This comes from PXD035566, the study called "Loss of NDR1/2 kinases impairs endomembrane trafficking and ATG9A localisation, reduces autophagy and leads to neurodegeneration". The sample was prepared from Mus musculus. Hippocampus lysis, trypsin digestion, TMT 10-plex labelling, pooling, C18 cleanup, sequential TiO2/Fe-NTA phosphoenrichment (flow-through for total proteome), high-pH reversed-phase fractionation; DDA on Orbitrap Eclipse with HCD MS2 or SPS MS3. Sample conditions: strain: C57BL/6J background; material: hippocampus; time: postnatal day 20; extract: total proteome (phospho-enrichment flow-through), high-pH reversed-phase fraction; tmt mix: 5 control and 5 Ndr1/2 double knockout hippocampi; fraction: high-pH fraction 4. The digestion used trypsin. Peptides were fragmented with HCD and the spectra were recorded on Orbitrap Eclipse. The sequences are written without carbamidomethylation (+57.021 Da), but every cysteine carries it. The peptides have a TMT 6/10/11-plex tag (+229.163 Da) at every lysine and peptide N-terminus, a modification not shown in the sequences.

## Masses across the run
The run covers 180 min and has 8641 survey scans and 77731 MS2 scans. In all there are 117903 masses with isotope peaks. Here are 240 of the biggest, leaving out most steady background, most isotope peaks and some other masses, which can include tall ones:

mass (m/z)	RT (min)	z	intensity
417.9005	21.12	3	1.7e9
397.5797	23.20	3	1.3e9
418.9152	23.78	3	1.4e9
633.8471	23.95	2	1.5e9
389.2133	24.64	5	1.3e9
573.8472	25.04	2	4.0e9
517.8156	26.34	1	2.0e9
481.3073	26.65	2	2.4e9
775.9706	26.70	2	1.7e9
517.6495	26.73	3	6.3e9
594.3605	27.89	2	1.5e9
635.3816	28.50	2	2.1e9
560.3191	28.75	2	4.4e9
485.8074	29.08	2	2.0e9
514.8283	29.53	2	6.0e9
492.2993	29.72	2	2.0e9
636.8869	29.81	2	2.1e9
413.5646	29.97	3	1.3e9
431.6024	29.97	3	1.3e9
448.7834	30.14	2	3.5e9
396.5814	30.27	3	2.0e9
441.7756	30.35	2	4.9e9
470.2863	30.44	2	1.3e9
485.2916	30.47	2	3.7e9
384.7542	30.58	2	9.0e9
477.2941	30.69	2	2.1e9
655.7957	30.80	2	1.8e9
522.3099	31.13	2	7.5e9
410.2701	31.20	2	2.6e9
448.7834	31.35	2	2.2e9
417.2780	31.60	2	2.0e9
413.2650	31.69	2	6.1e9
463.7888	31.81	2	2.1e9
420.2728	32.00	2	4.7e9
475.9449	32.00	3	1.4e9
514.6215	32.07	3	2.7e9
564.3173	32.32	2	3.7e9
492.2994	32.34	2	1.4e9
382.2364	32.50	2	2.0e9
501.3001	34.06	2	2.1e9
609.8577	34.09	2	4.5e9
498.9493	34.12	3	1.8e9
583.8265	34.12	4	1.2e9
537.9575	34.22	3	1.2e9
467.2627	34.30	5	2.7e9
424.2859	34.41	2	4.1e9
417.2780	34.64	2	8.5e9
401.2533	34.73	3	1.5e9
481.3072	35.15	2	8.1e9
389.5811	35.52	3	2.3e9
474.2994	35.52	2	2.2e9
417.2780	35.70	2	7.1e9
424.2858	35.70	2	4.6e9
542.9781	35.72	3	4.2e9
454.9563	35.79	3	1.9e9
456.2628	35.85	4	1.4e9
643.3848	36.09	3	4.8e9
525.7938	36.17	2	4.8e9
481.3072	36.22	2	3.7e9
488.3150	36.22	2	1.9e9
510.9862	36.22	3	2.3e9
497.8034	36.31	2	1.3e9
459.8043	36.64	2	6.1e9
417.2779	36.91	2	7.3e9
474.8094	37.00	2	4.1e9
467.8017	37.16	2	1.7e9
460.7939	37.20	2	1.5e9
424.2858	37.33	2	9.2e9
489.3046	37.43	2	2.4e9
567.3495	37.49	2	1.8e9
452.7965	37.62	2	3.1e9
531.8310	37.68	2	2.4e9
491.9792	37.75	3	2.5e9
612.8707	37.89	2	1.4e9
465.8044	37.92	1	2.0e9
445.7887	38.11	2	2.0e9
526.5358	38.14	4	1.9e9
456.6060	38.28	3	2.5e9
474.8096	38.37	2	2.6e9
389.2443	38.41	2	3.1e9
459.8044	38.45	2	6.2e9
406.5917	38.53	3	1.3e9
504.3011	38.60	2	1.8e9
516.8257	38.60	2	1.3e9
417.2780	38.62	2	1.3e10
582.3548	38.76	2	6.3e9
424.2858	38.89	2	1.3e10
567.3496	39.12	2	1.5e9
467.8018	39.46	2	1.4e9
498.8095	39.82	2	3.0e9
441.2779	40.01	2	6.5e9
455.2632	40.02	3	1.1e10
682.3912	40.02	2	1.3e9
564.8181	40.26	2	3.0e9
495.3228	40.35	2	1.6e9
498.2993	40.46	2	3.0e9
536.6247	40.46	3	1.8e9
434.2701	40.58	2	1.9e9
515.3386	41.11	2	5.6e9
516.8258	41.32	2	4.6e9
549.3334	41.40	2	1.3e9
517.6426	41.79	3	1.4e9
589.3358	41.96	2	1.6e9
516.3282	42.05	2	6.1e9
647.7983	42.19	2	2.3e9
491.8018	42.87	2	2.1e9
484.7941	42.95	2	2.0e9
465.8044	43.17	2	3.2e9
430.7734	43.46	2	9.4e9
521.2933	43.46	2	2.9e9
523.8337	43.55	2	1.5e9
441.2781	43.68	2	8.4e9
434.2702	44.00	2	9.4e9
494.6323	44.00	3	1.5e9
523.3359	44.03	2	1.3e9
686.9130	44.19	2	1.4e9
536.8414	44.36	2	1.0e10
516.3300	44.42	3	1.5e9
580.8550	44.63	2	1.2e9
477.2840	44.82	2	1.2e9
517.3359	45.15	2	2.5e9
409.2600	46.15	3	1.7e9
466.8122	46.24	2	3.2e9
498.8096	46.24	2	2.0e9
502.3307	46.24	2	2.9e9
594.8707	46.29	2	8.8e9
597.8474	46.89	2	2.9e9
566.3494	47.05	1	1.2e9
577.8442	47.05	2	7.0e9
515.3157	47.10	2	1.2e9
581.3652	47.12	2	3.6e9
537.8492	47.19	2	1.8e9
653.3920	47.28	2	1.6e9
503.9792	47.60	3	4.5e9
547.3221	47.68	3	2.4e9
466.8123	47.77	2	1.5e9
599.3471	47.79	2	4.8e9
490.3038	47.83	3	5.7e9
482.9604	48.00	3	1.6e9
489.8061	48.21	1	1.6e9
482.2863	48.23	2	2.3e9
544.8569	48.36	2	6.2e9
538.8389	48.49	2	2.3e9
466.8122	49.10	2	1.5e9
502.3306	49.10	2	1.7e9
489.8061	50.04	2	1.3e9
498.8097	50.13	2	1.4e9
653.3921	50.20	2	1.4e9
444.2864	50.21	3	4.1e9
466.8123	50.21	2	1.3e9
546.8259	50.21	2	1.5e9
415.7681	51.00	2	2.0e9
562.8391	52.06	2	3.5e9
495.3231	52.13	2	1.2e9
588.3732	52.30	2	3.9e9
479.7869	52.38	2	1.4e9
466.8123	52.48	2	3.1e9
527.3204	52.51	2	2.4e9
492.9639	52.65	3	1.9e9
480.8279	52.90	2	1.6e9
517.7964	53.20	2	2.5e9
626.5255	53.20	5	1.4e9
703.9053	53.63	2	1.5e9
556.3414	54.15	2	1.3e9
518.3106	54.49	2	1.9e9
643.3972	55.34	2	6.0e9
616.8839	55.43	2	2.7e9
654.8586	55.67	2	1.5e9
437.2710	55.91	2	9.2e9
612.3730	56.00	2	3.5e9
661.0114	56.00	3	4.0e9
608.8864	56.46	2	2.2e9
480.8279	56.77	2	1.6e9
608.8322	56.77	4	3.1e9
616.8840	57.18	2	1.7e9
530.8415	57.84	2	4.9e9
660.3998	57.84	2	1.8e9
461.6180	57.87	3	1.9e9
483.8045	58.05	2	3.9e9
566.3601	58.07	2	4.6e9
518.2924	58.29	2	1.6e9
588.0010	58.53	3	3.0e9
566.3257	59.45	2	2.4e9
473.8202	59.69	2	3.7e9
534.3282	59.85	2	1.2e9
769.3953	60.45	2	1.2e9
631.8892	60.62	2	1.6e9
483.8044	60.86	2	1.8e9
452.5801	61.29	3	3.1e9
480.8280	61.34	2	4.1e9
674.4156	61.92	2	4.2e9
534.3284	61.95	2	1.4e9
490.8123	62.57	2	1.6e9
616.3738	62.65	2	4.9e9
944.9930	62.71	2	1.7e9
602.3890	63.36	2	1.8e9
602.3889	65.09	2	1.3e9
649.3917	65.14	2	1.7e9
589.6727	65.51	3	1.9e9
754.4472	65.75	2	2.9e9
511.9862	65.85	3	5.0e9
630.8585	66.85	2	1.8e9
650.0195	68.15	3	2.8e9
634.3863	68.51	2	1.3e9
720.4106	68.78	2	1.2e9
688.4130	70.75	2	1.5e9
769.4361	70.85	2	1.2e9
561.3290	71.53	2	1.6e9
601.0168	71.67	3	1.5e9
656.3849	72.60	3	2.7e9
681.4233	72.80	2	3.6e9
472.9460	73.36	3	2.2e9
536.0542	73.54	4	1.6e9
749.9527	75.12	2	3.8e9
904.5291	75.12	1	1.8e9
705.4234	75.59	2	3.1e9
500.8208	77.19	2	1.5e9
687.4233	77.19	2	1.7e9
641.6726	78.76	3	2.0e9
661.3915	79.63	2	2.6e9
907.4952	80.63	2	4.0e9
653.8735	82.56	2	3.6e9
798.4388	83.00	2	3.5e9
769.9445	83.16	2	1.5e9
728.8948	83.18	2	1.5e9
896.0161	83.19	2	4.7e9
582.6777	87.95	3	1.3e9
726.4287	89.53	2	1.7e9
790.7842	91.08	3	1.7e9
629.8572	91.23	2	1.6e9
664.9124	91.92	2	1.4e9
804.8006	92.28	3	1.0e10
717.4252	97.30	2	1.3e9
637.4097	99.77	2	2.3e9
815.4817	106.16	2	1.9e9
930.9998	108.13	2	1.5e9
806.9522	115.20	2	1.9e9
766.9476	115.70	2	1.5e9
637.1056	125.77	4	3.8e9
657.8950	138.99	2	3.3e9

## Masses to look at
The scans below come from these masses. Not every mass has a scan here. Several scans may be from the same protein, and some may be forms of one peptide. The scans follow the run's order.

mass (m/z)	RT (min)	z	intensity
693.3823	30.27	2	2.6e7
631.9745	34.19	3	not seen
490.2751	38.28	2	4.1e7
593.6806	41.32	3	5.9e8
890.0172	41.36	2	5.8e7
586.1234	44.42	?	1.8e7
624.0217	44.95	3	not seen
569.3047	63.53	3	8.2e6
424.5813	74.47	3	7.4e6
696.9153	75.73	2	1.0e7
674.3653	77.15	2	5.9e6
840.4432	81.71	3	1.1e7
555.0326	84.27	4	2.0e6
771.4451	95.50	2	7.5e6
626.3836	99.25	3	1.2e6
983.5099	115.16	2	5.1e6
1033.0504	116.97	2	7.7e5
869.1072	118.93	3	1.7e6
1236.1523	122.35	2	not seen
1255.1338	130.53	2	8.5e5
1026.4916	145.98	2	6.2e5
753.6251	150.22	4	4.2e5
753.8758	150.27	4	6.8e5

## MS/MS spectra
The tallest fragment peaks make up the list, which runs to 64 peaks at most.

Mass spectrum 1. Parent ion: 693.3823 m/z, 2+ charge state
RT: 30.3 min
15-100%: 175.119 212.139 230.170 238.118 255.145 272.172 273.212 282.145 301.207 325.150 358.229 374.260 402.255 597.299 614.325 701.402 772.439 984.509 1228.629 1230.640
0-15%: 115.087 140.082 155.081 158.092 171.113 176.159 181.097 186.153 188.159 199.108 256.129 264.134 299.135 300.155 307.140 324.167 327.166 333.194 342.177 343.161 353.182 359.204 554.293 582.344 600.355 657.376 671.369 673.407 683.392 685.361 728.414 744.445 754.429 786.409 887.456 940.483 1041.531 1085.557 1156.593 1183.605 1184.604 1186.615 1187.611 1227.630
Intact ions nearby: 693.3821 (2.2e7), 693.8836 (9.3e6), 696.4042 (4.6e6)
Best candidate: ATPTTAPGTSPR
Confidence in the match: 99%
Next best: none found
Assignments: 155.081: int. PG, 158.092: y1-17, 171.113: int. TP-28, 175.119: y1, 181.097: int. TP-18, 199.108: int. TP, 230.170: tag ion, 238.118: int. PGT-18, 255.145: y2-17, 256.129: int. PGT, 272.172: y2, 273.212: a1, 282.145: int. TPT-18, 300.155: int. TPT, 301.207: b1, 327.166: int. TAPG, 342.177: y3-17, 343.161: int. PGTS, 359.204: y3, 374.260: a2, 402.255: b2, 582.344: b4-18, 597.299: y6-17, 600.355: b4, 614.325: y6, 673.407: a5, 683.392: b5-18, 685.361: y7, 701.402: b5, 744.445: a6, 754.429: b6-18, 772.439: b6, 786.409: y8, 887.456: y9, 984.509: y10, 1085.557: y11

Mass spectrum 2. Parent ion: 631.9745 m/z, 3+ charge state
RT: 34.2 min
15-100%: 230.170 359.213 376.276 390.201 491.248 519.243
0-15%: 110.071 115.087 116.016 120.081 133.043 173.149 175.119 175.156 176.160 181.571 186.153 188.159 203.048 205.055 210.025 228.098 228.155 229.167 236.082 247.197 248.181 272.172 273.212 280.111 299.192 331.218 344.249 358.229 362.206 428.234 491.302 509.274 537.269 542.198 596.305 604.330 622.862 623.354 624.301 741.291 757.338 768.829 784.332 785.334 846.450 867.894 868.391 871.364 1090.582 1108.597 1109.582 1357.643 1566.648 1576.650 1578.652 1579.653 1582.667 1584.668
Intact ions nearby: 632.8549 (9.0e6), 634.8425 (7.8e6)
Best candidate: CFSCSSASERDK selected as M+2
Confidence in the match: 99%
Next best: none found
Assignments: 120.081: imm(F), 133.043: imm(C(cam)), 230.170: tag ion, 362.206: a1, 376.276: y1, 390.201: b1, 491.302: y2, 509.274: a2, 537.269: b2, 596.305: a3, 624.301: b3, 784.332: b4, 785.334: b4 isotope, 846.450: y5-17, 871.364: b5

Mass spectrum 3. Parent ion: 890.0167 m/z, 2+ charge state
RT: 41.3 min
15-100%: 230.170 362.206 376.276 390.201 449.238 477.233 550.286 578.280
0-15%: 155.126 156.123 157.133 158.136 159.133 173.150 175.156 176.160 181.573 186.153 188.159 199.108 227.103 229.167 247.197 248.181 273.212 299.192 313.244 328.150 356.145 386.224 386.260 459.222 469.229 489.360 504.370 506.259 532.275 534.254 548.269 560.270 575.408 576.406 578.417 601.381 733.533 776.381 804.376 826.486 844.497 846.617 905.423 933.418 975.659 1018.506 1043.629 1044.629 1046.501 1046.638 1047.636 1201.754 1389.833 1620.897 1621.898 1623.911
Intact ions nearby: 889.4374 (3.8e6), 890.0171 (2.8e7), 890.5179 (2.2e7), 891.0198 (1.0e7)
Best candidate: CSTPEEIKK
Confidence in the match: 99%
Next best: none found
Assignments: 199.108: int. TP, 227.103: int. PE, 230.170: tag ion, 328.150: int. TPE, 356.145: int. PEE, 362.206: a1, 376.276: y1, 390.201: b1, 449.238: a2, 459.222: b2-18, 469.229: int. PEEI, 477.233: b2, 550.286: a3, 560.270: b3-18, 578.280: b3, 601.381: y6(2+), 733.533: y2, 776.381: a5, 804.376: b5, 826.486: int. PEEIK, 846.617: y3, 905.423: a6, 933.418: b6, 975.659: y4, 1018.506: a7, 1046.501: b7, 1201.754: y6, 1389.833: y8

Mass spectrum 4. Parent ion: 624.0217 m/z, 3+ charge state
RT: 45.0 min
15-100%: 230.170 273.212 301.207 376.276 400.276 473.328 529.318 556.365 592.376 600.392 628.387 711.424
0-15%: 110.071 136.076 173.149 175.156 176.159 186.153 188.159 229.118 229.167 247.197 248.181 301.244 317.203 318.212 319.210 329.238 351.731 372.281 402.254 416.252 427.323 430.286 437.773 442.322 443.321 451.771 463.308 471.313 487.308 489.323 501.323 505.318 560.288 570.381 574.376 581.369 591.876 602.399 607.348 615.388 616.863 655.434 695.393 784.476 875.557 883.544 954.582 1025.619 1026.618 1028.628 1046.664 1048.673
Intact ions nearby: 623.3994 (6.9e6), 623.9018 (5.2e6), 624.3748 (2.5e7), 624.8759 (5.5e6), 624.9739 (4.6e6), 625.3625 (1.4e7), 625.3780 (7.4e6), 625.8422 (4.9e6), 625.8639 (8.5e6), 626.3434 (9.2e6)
Best candidate: KDEAVENYSK
Confidence in the match: 90%
Next best: none found
Assignments: 136.076: imm(Y), 230.170: tag ion, 351.731: b2(2+), 376.276: y1, 416.252: b3(2+), 451.771: b4(2+), 463.308: y2

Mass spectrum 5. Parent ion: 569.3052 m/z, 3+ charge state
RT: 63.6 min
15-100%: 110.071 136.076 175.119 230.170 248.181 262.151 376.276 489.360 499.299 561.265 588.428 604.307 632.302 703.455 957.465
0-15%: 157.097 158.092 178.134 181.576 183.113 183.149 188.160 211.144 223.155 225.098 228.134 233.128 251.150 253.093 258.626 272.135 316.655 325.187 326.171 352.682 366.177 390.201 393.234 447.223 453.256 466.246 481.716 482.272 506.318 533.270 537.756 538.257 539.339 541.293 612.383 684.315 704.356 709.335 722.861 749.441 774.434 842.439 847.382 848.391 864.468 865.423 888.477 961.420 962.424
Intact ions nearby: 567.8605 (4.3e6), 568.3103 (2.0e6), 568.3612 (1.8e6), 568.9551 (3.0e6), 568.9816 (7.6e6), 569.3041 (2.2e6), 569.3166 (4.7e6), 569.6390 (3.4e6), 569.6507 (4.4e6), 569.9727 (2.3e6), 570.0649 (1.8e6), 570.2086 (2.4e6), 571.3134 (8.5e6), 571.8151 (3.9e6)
Best candidate: CGNAPLDHLPLNR
Confidence in the match: 99%
Next best: none found
Assignments: 110.071: imm(H), 158.092: y1-17, 175.119: y1, 230.170: tag ion, 272.135: y2-17, 325.187: int. PLN, 326.171: int. PLD, 366.177: int. LDH, 390.201: b1, 447.223: b2, 482.272: y4-17, 499.299: y4, 533.270: a3, 561.265: b3, 604.307: b9(2+), 612.383: y5, 632.302: b4, 749.441: y6, 842.439: b6, 864.468: y7, 957.465: b7

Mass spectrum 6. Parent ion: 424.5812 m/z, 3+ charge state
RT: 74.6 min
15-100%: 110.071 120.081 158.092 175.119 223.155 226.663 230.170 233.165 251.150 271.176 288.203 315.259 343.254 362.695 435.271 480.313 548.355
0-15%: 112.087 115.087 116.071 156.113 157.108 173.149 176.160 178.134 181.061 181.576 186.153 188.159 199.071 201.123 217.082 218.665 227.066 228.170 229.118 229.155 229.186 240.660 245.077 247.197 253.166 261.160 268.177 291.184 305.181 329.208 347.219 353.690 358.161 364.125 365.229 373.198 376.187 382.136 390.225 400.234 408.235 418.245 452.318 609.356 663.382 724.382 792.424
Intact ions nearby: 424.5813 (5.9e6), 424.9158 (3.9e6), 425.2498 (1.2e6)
Best candidate: LHEDIFLR
Confidence in the match: 99%
Next best: none found
Assignments: 110.071: imm(H), 112.087: imm(R-17), 120.081: imm(F), 157.108: y1-18, 158.092: y1-17, 175.119: y1, 201.123: int. DI-28, 217.082: int. ED-28, 227.066: int. ED-18, 229.118: int. DI, 230.170: tag ion, 233.165: int. IF-28, 240.660: b2(2+), 245.077: int. ED, 261.160: int. IF, 271.176: y2-17, 288.203: y2, 305.181: b3(2+), 315.259: a1, 343.254: b1, 353.690: b4-18(2+), 358.161: int. EDI, 362.695: b4(2+), 364.125: int. HED-18, 376.187: int. DIF, 382.136: int. HED, 418.245: y3-17, 435.271: y3, 452.318: a2, 480.313: b2, 548.355: y4, 609.356: b3, 663.382: y5, 724.382: b4, 792.424: y6

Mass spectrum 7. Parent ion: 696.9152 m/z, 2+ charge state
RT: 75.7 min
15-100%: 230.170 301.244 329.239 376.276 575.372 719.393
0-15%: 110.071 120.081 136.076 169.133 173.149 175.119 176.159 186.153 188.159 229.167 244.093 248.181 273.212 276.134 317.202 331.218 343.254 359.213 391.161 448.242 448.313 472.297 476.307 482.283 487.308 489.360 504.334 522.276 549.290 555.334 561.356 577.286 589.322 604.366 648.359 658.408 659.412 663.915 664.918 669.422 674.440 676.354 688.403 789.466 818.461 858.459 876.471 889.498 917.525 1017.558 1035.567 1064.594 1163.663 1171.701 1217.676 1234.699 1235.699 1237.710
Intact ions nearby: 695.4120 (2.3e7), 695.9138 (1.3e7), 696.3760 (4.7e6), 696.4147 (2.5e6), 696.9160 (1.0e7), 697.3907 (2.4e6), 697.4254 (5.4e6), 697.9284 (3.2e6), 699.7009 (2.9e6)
Best candidate: VFQDVAQK
Confidence in the match: 99%
Next best: none found
Assignments: 120.081: imm(F), 230.170: tag ion, 244.093: int. QD, 276.134: int. FQ, 301.244: a1, 329.239: b1, 376.276: y1, 391.161: int. FQD, 448.313: a2, 476.307: b2, 487.308: y2-17, 504.334: y2, 575.372: y3, 604.366: b3, 674.440: y4, 688.403: p-17(2+), 719.393: b4, 789.466: y5, 818.461: b5, 889.498: b6, 917.525: y6, 1017.558: b7, 1064.594: y7

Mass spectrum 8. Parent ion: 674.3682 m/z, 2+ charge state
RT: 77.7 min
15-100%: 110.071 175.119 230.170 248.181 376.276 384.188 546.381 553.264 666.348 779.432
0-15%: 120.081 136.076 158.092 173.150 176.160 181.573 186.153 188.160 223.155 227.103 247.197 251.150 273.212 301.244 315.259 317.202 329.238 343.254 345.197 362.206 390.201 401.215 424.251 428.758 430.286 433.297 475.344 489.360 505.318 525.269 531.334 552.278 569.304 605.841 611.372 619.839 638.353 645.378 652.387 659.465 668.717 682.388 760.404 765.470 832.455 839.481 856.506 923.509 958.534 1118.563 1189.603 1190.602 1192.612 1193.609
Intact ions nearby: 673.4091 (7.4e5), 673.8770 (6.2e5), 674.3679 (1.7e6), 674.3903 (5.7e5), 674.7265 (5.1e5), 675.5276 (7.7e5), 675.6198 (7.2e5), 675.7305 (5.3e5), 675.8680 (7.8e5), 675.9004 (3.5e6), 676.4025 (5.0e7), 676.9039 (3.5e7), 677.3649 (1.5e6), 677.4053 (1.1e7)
Best candidate: CYLLPAPER
Confidence in the match: 99%
Next best: none found
Assignments: 136.076: imm(Y), 158.092: y1-17, 175.119: y1, 230.170: tag ion, 362.206: a1, 384.188: y3-17, 390.201: b1, 401.215: y3, 525.269: a2, 552.278: y5-17, 553.264: b2, 569.304: y5, 638.353: a3, 666.348: b3, 682.388: y6, 779.432: b4, 958.534: y8

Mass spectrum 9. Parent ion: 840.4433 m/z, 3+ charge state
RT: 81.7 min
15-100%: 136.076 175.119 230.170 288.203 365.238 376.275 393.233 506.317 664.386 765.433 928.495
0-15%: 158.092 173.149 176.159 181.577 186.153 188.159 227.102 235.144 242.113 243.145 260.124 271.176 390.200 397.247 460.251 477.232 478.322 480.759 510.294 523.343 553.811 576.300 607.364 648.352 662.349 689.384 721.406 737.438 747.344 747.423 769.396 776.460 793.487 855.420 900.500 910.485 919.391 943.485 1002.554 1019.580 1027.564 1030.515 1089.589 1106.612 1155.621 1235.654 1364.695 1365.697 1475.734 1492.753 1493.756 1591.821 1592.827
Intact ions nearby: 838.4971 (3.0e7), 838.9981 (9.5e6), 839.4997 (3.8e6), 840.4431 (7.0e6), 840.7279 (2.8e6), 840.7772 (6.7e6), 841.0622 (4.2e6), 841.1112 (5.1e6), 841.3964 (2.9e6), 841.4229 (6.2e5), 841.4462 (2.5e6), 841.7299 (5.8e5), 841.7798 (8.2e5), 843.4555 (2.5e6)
Best candidate: YLTGTYVQEESPEGGRFK
Confidence in the match: 99%
Next best: none found
Assignments: 136.076: imm(Y), 227.102: int. PE, 230.170: tag ion, 242.113: int. TGT-18, 260.124: int. TGT, 365.238: a1, 376.275: y1, 393.233: b1, 397.247: y5(2+), 478.322: a2, 506.317: b2, 510.294: y7(2+), 523.343: y2, 553.811: y8(2+), 607.364: b3, 664.386: b4, 737.438: a5, 747.423: b5-18, 765.433: b5, 776.460: y5-17, 793.487: y5, 900.500: a6, 910.485: b6-18, 928.495: b6, 1002.554: y7-17, 1019.580: y7, 1027.564: b7, 1089.589: y8-17, 1106.612: y8, 1155.621: b8, 1235.654: y9, 1364.695: y10, 1365.697: y10 isotope, 1475.734: y11-17, 1492.753: y11, 1493.756: y11 isotope, 1591.821: y12, 1592.827: y12 isotope

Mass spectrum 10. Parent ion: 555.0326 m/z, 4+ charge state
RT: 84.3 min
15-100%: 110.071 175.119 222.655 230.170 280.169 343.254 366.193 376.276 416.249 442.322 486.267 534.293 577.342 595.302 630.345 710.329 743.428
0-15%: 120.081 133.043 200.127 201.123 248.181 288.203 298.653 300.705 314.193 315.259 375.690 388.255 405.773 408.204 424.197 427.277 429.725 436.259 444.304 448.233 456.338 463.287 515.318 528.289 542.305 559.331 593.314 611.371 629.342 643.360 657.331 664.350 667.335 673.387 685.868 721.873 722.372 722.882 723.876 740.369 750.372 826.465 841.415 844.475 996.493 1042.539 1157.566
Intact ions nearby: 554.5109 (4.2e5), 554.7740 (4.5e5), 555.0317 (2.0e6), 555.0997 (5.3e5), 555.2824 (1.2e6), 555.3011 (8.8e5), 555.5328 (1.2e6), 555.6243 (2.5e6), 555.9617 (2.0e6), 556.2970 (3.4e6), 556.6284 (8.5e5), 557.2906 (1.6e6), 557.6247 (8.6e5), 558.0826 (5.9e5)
Best candidate: LREPISLDCGHDFCIR
Confidence in the match: 99%
Next best: none found
Assignments: 110.071: imm(H), 120.081: imm(F), 133.043: imm(C(cam)), 175.119: y1, 230.170: tag ion, 288.203: y2, 315.259: a1, 343.254: b1, 424.197: y6(2+), 448.233: y3, 463.287: b6(2+), 577.342: b8(2+), 595.302: y4, 611.371: b3-17, 685.868: b10(2+), 710.329: y5

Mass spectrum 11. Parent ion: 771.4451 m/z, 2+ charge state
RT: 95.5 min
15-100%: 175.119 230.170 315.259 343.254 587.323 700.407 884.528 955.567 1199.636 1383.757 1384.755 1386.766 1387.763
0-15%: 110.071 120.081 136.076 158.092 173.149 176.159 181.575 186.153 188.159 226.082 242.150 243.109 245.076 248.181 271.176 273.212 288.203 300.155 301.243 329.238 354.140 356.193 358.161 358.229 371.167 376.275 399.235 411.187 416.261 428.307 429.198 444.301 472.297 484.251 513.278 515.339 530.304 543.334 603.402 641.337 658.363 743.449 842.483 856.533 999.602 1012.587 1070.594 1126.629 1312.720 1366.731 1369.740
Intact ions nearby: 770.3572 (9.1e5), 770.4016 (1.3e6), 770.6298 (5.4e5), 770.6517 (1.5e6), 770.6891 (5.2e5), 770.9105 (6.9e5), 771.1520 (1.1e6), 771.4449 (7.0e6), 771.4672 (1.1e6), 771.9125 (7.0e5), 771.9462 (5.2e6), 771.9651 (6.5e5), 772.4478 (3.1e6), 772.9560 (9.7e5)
Best candidate: IEDLALQNQIR
Confidence in the match: 99%
Next best: none found
Assignments: 158.092: y1-17, 175.119: y1, 230.170: tag ion, 242.150: int. LQ, 243.109: int. QN, 245.076: int. ED, 271.176: y2-17, 288.203: y2, 300.155: int. DLA, 315.259: a1, 343.254: b1, 356.193: int. LQN, 358.161: int. EDL, 371.167: int. QNQ, 399.235: y3-17, 416.261: y3, 429.198: int. EDLA, 444.301: a2, 472.297: b2, 484.251: int. LQNQ, 513.278: y4-17, 530.304: y4, 587.323: b3, 641.337: y5-17, 658.363: y5, 700.407: b4, 842.483: y7, 856.533: a6, 884.528: b6, 955.567: y8, 1012.587: b7, 1070.594: y9, 1126.629: b8, 1199.636: y10

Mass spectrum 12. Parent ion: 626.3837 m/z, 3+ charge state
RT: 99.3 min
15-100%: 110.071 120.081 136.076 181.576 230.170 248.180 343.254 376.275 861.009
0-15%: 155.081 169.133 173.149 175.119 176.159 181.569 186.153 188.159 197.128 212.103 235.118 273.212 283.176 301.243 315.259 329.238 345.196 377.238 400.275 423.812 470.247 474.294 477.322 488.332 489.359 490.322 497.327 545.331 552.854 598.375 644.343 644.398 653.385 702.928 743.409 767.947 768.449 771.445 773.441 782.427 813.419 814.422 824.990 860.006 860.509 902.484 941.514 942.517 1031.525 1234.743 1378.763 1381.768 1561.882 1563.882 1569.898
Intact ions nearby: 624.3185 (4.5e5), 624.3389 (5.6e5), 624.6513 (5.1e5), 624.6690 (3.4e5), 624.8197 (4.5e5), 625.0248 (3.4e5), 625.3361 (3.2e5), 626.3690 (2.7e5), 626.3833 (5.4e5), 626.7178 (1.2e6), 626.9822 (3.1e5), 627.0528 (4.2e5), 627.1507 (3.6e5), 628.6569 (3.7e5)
Best candidate: LMAVEEELKK
Confidence in the match: 95%
Next best: none found
Assignments: 230.170: tag ion, 315.259: a1, 343.254: b1, 376.275: y1, 423.812: y3(2+), 474.294: b2, 488.332: y4(2+), 545.331: b3, 552.854: y5(2+), 644.398: b4, 767.947: y9(2+), 768.449: y9(2+) isotope, 773.441: b5, 902.484: b6, 1031.525: b7

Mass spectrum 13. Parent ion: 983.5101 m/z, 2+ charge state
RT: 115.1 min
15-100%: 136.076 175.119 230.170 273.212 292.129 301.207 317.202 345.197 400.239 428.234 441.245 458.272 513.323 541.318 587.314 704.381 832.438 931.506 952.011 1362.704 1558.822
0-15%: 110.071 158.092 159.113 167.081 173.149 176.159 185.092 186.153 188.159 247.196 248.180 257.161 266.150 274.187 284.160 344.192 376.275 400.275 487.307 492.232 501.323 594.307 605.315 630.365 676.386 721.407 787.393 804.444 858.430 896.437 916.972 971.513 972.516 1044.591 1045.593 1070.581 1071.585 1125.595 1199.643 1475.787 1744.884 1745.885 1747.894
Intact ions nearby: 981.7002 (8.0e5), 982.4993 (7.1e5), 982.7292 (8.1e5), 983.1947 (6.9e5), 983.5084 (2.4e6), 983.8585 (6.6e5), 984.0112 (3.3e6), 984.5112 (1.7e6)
Best candidate: DM[Oxidation]LYQVLAAEEPSVR
Confidence in the match: 99%
Next best: none found
Assignments: 136.076: imm(Y), 158.092: y1-17, 175.119: y1, 230.170: tag ion, 257.161: y2-17, 266.150: int. PSV-18, 274.187: y2, 284.160: int. PSV, 317.202: a1, 344.192: y3-17, 345.197: b1, 428.234: b2-64, 441.245: y4-17, 458.272: y4, 492.232: b2, 541.318: b3-64, 587.314: y5, 605.315: b3, 704.381: b4-64, 787.393: y7, 832.438: b5-64, 858.430: y8, 896.437: b5, 931.506: b6-64, 971.513: y9, 972.516: y9 isotope, 1044.591: b7-64, 1045.593: b7-64 isotope, 1070.581: y10, 1071.585: y10 isotope

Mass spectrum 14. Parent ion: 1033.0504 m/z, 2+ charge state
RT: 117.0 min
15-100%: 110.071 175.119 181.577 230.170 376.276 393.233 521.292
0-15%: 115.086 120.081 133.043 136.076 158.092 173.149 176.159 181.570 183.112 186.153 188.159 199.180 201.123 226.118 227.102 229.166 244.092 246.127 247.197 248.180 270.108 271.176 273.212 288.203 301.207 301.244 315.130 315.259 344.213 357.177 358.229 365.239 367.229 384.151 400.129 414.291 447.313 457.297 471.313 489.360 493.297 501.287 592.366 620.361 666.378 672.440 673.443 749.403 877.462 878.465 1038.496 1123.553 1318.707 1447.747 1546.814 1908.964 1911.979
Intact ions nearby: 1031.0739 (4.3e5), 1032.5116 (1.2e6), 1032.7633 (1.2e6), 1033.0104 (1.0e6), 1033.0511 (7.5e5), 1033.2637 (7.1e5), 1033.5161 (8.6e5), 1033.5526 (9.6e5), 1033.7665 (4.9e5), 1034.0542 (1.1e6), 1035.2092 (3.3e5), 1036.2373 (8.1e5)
Best candidate: YQVEQCINEASIIIR
Confidence in the match: 99%
Next best: none found
Assignments: 133.043: imm(C(cam)), 136.076: imm(Y), 158.092: y1-17, 175.119: y1, 230.170: tag ion, 271.176: y2-17, 288.203: y2, 315.130: int. NEA, 357.177: int. QVE, 365.239: a1, 393.233: b1, 493.297: a2, 521.292: b2, 592.366: a3, 620.361: b3, 672.440: y6, 749.403: b4, 877.462: b5

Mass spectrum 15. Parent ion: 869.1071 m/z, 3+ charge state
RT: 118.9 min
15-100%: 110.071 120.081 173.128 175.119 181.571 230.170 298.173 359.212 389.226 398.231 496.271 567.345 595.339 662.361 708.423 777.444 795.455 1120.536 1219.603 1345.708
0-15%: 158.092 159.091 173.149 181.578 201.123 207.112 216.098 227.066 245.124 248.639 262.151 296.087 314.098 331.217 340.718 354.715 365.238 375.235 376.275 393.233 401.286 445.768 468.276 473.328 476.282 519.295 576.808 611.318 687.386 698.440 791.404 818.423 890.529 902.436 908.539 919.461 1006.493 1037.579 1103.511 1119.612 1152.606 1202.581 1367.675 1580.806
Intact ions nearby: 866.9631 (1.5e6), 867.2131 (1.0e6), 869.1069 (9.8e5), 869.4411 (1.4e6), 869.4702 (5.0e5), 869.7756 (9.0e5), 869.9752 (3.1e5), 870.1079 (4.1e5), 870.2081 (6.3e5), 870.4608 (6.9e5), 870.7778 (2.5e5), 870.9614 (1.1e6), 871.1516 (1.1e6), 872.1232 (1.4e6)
Best candidate: EHVISIEDSFVNSQEWTLSR
Confidence in the match: 99%
Next best: none found
Assignments: 110.071: imm(H), 120.081: imm(F), 158.092: y1-17, 159.091: imm(W), 173.128: int. IS-28, 175.119: y1, 201.123: int. IS, 216.098: int. SQ, 230.170: tag ion, 245.124: y2-17, 248.639: b2(2+), 262.151: y2, 298.173: b3(2+), 331.217: a1, 354.715: b4(2+), 359.212: b1, 375.235: y3, 389.226: b5-18(2+), 398.231: b5(2+), 445.768: b6-18(2+), 468.276: a2, 476.282: y4, 496.271: b2, 519.295: b7(2+), 567.345: a3, 576.808: b8(2+), 595.339: b3, 611.318: b9-18(2+), 662.361: y5, 708.423: b4, 777.444: b5-18, 791.404: y6, 795.455: b5, 890.529: b6-18, 902.436: y7-17, 908.539: b6, 919.461: y7, 1006.493: y8, 1037.579: b7, 1103.511: y9-17, 1120.536: y9, 1152.606: b8, 1202.581: y10-17, 1219.603: y10
Another precursor seems to contribute: YPEAQFVASDILR, 2+, precursor 869.47. Ions: 401.286: y3, 818.423: b5, 1119.612: y10, 1345.708: y12

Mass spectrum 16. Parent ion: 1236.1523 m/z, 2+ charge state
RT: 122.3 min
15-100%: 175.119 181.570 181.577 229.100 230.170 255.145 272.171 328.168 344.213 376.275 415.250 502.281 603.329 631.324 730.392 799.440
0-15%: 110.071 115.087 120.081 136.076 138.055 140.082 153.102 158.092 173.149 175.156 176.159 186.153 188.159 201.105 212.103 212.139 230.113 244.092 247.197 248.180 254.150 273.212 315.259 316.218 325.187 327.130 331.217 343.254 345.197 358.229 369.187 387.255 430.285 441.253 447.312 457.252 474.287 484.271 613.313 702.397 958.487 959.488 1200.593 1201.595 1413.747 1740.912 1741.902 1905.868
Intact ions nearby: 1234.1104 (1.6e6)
Best candidate: NASEVPMVLVGTQDAISAANPR selected as M+2
Confidence in the match: 98%
Next best: none found
Assignments: 158.092: y1-17, 175.119: y1, 201.105: int. PM-28, 212.103: int. NP, 229.100: int. PM, 230.113: int. TQ, 230.170: tag ion, 244.092: int. QD, 255.145: y2-17, 272.171: y2, 316.218: a1, 328.168: int. VPM, 344.213: b1, 369.187: y3-17, 387.255: a2, 415.250: b2, 441.253: int. PMVL, 457.252: y4, 474.287: a3, 484.271: b3-18, 502.281: b3, 603.329: a4, 613.313: b4-18, 631.324: b4, 702.397: a5, 730.392: b5, 799.440: y8, 958.487: b7, 959.488: b7 isotope, 1200.593: y12, 1201.595: y12 isotope, 1741.902: b15

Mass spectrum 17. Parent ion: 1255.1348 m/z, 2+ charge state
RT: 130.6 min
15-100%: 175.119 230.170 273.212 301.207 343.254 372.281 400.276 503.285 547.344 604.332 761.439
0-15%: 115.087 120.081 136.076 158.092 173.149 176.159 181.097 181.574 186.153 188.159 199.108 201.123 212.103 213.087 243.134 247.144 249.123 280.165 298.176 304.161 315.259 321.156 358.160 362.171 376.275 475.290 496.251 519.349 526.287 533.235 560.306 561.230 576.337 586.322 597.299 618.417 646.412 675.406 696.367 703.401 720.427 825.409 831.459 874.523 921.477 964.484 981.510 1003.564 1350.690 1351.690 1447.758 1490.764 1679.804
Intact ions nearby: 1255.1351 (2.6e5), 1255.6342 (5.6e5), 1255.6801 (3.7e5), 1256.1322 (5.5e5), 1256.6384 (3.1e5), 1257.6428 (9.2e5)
Best candidate: ICTVQPNPDYGGAITFLEER
Confidence in the match: 90%
Next best: none found
Assignments: 120.081: imm(F), 136.076: imm(Y), 158.092: y1-17, 175.119: y1, 230.170: tag ion, 304.161: y2, 315.259: a1, 343.254: b1, 475.290: a2, 503.285: b2, 561.230: int. PDYGGA, 576.337: a3, 586.322: b3-18, 604.332: b3, 675.406: a4, 703.401: b4, 831.459: b5

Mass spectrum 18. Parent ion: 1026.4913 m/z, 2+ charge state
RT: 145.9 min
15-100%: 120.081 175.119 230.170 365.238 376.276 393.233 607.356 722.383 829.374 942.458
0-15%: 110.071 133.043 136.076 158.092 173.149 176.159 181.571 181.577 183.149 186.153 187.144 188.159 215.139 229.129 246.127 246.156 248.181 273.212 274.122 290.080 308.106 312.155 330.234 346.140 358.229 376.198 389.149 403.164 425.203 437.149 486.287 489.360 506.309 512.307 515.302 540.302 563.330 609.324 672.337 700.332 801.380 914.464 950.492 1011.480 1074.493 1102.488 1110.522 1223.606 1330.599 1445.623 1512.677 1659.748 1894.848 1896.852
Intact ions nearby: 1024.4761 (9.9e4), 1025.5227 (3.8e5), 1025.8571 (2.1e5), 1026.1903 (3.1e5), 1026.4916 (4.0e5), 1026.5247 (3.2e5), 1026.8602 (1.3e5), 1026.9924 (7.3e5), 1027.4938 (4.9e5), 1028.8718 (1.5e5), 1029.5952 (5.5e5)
Best candidate: YFCELCLDDTLFAR
Confidence in the match: 99%
Next best: none found
Assignments: 120.081: imm(F), 133.043: imm(C(cam)), 136.076: imm(Y), 158.092: y1-17, 175.119: y1, 187.144: int. TL-28, 215.139: int. TL, 229.129: y2-17, 230.170: tag ion, 246.127: int. LC-28, 246.156: y2, 274.122: int. LC, 290.080: int. CE, 308.106: int. FC, 365.238: a1, 376.198: y3-17, 389.149: int. CLD, 393.233: b1, 403.164: int. CEL, 437.149: int. FCE, 506.309: y4, 512.307: a2, 540.302: b2, 607.356: y5, 672.337: a3, 700.332: b3, 722.383: y6, 801.380: a4, 829.374: b4, 914.464: a5, 942.458: b5, 950.492: y8, 1074.493: a6, 1102.488: b6, 1110.522: y9, 1223.606: y10, 1330.599: b8, 1445.623: b9, 1512.677: y12, 1659.748: b11

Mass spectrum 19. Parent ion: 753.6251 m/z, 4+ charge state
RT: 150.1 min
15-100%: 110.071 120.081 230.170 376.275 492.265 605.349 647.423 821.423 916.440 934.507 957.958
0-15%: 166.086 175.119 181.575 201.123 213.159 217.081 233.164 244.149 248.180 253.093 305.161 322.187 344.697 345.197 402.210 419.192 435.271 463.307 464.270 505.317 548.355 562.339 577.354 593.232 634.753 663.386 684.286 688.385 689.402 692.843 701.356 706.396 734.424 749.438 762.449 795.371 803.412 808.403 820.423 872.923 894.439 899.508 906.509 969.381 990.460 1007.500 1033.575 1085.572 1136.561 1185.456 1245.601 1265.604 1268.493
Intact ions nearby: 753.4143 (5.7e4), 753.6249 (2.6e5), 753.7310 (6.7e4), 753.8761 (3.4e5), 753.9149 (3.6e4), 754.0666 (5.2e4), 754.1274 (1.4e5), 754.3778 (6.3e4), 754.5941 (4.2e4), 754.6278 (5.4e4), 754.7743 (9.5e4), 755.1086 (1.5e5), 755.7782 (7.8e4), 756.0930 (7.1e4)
Best candidate: DFLTDLVM[Oxidation]SEVDRCGEHDVLIFR
Confidence in the match: 99%
Next best: none found
Assignments: 110.071: imm(H), 120.081: imm(F), 175.119: y1, 213.159: int. LV, 217.081: int. TD, 230.170: tag ion, 253.093: int. HD, 305.161: y2-17, 322.187: y2, 345.197: b1, 435.271: y3, 464.270: a2, 492.265: b2, 548.355: y4, 577.354: a3, 605.349: b3, 647.423: y5, 688.385: b4-18, 692.843: y11-17(2+), 701.356: y11(2+), 706.396: b4, 762.449: y6, 803.412: b5-18, 808.403: y13(2+), 821.423: b5, 872.923: y14(2+), 899.508: y7, 906.509: a6, 916.440: y15(2+), 934.507: b6, 1033.575: b7, 1085.572: y9, 1245.601: y10

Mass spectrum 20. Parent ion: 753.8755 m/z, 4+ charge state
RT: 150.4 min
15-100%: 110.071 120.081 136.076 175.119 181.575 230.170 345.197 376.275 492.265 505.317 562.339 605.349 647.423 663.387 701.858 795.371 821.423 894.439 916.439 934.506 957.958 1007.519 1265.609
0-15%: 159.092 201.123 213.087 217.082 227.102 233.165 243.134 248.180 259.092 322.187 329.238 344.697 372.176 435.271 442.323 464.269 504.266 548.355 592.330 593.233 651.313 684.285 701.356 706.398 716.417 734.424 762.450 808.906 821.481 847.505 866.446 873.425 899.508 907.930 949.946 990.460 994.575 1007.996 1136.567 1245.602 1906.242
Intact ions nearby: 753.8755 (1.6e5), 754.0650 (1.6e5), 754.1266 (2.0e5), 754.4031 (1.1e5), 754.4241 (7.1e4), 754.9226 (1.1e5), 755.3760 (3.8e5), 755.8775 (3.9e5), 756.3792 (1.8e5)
Best candidate: DFLTDLVM[Oxidation]SEVDRCGEHDVLIFR selected as M+1
Confidence in the match: 99%
Next best: none found
Assignments: 110.071: imm(H), 120.081: imm(F), 175.119: y1, 217.082: int. TD, 230.170: tag ion, 322.187: y2, 345.197: b1, 435.271: y3, 464.269: a2, 492.265: b2, 548.355: y4, 605.349: b3, 647.423: y5, 701.356: y11(2+), 701.858: y11(2+) isotope, 706.398: b4, 762.450: y6, 821.423: b5, 899.508: y7, 907.930: y15-17(2+), 916.439: y15(2+), 934.506: b6, 1245.602: y10

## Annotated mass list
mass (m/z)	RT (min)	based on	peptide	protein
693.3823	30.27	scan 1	ATPTTAPGTSPR	Agap3
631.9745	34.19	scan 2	CFSCSSASERDK selected as M+2	Rasal2
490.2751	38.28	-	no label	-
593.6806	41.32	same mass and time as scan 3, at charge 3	CSTPEEIKK	Dstn
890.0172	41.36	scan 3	CSTPEEIKK	Dstn
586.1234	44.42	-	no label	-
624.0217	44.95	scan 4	KDEAVENYSK	Strbp
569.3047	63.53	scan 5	CGNAPLDHLPLNR	Arnt2
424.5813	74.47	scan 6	LHEDIFLR	Acy1
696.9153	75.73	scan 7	VFQDVAQK	Agap3 (or a close relative)
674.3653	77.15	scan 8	CYLLPAPER	Rnf112
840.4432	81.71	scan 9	YLTGTYVQEESPEGGRFK	Agap3 (or a close relative)
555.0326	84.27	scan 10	LREPISLDCGHDFCIR	Rnf112
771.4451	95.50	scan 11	IEDLALQNQIR	Agap3
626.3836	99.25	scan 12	LMAVEEELKK	Rasal2
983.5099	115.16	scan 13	DM[Oxidation]LYQVLAAEEPSVR	Spr
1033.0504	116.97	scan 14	YQVEQCINEASIIIR	Strbp
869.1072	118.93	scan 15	EHVISIEDSFVNSQEWTLSR	Agap3
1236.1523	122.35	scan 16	NASEVPMVLVGTQDAISAANPR selected as M+2	Agap3
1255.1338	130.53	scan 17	ICTVQPNPDYGGAITFLEER	Acy1
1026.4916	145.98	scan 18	YFCELCLDDTLFAR	Rasal2
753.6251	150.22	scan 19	DFLTDLVM[Oxidation]SEVDRCGEHDVLIFR	Rasal2
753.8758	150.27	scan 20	DFLTDLVM[Oxidation]SEVDRCGEHDVLIFR selected as M+1	Rasal2

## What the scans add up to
- Scans 1, 7, 9, 11, 15 and 16: 6 peptides of Arf-GAP with GTPase, ANK repeat and PH domain-containing protein 3 (Agap3, Q8VHH5). These scans cover residues 92-122, 146-163, 222-243, 276-283 and 469-480 of its 910 residues. 2 of the peptides could also come from a close relative.
- Scans 2, 12, 18, 19 and 20: 4 peptides of RAS protein activator like 2 (Rasal2, E9PW37). These scans cover residues 284-295, 334-347, 494-516 and 1204-1213 of its 1286 residues.
- Scans 4 and 14: 2 peptides of Spermatid perinuclear RNA-binding protein (Strbp, Q91WM1). These scans cover residues 66-75 and 137-151 of its 672 residues.
- Scans 6 and 17: 2 peptides of Aminoacylase-1 (Acy1, Q99JW2). These scans cover residues 22-41 and 379-386 of its 408 residues.
- Scans 8 and 10: 2 peptides of RING finger protein 112 (Rnf112, Q96DY5). These scans cover residues 87-102 and 378-386 of its 654 residues.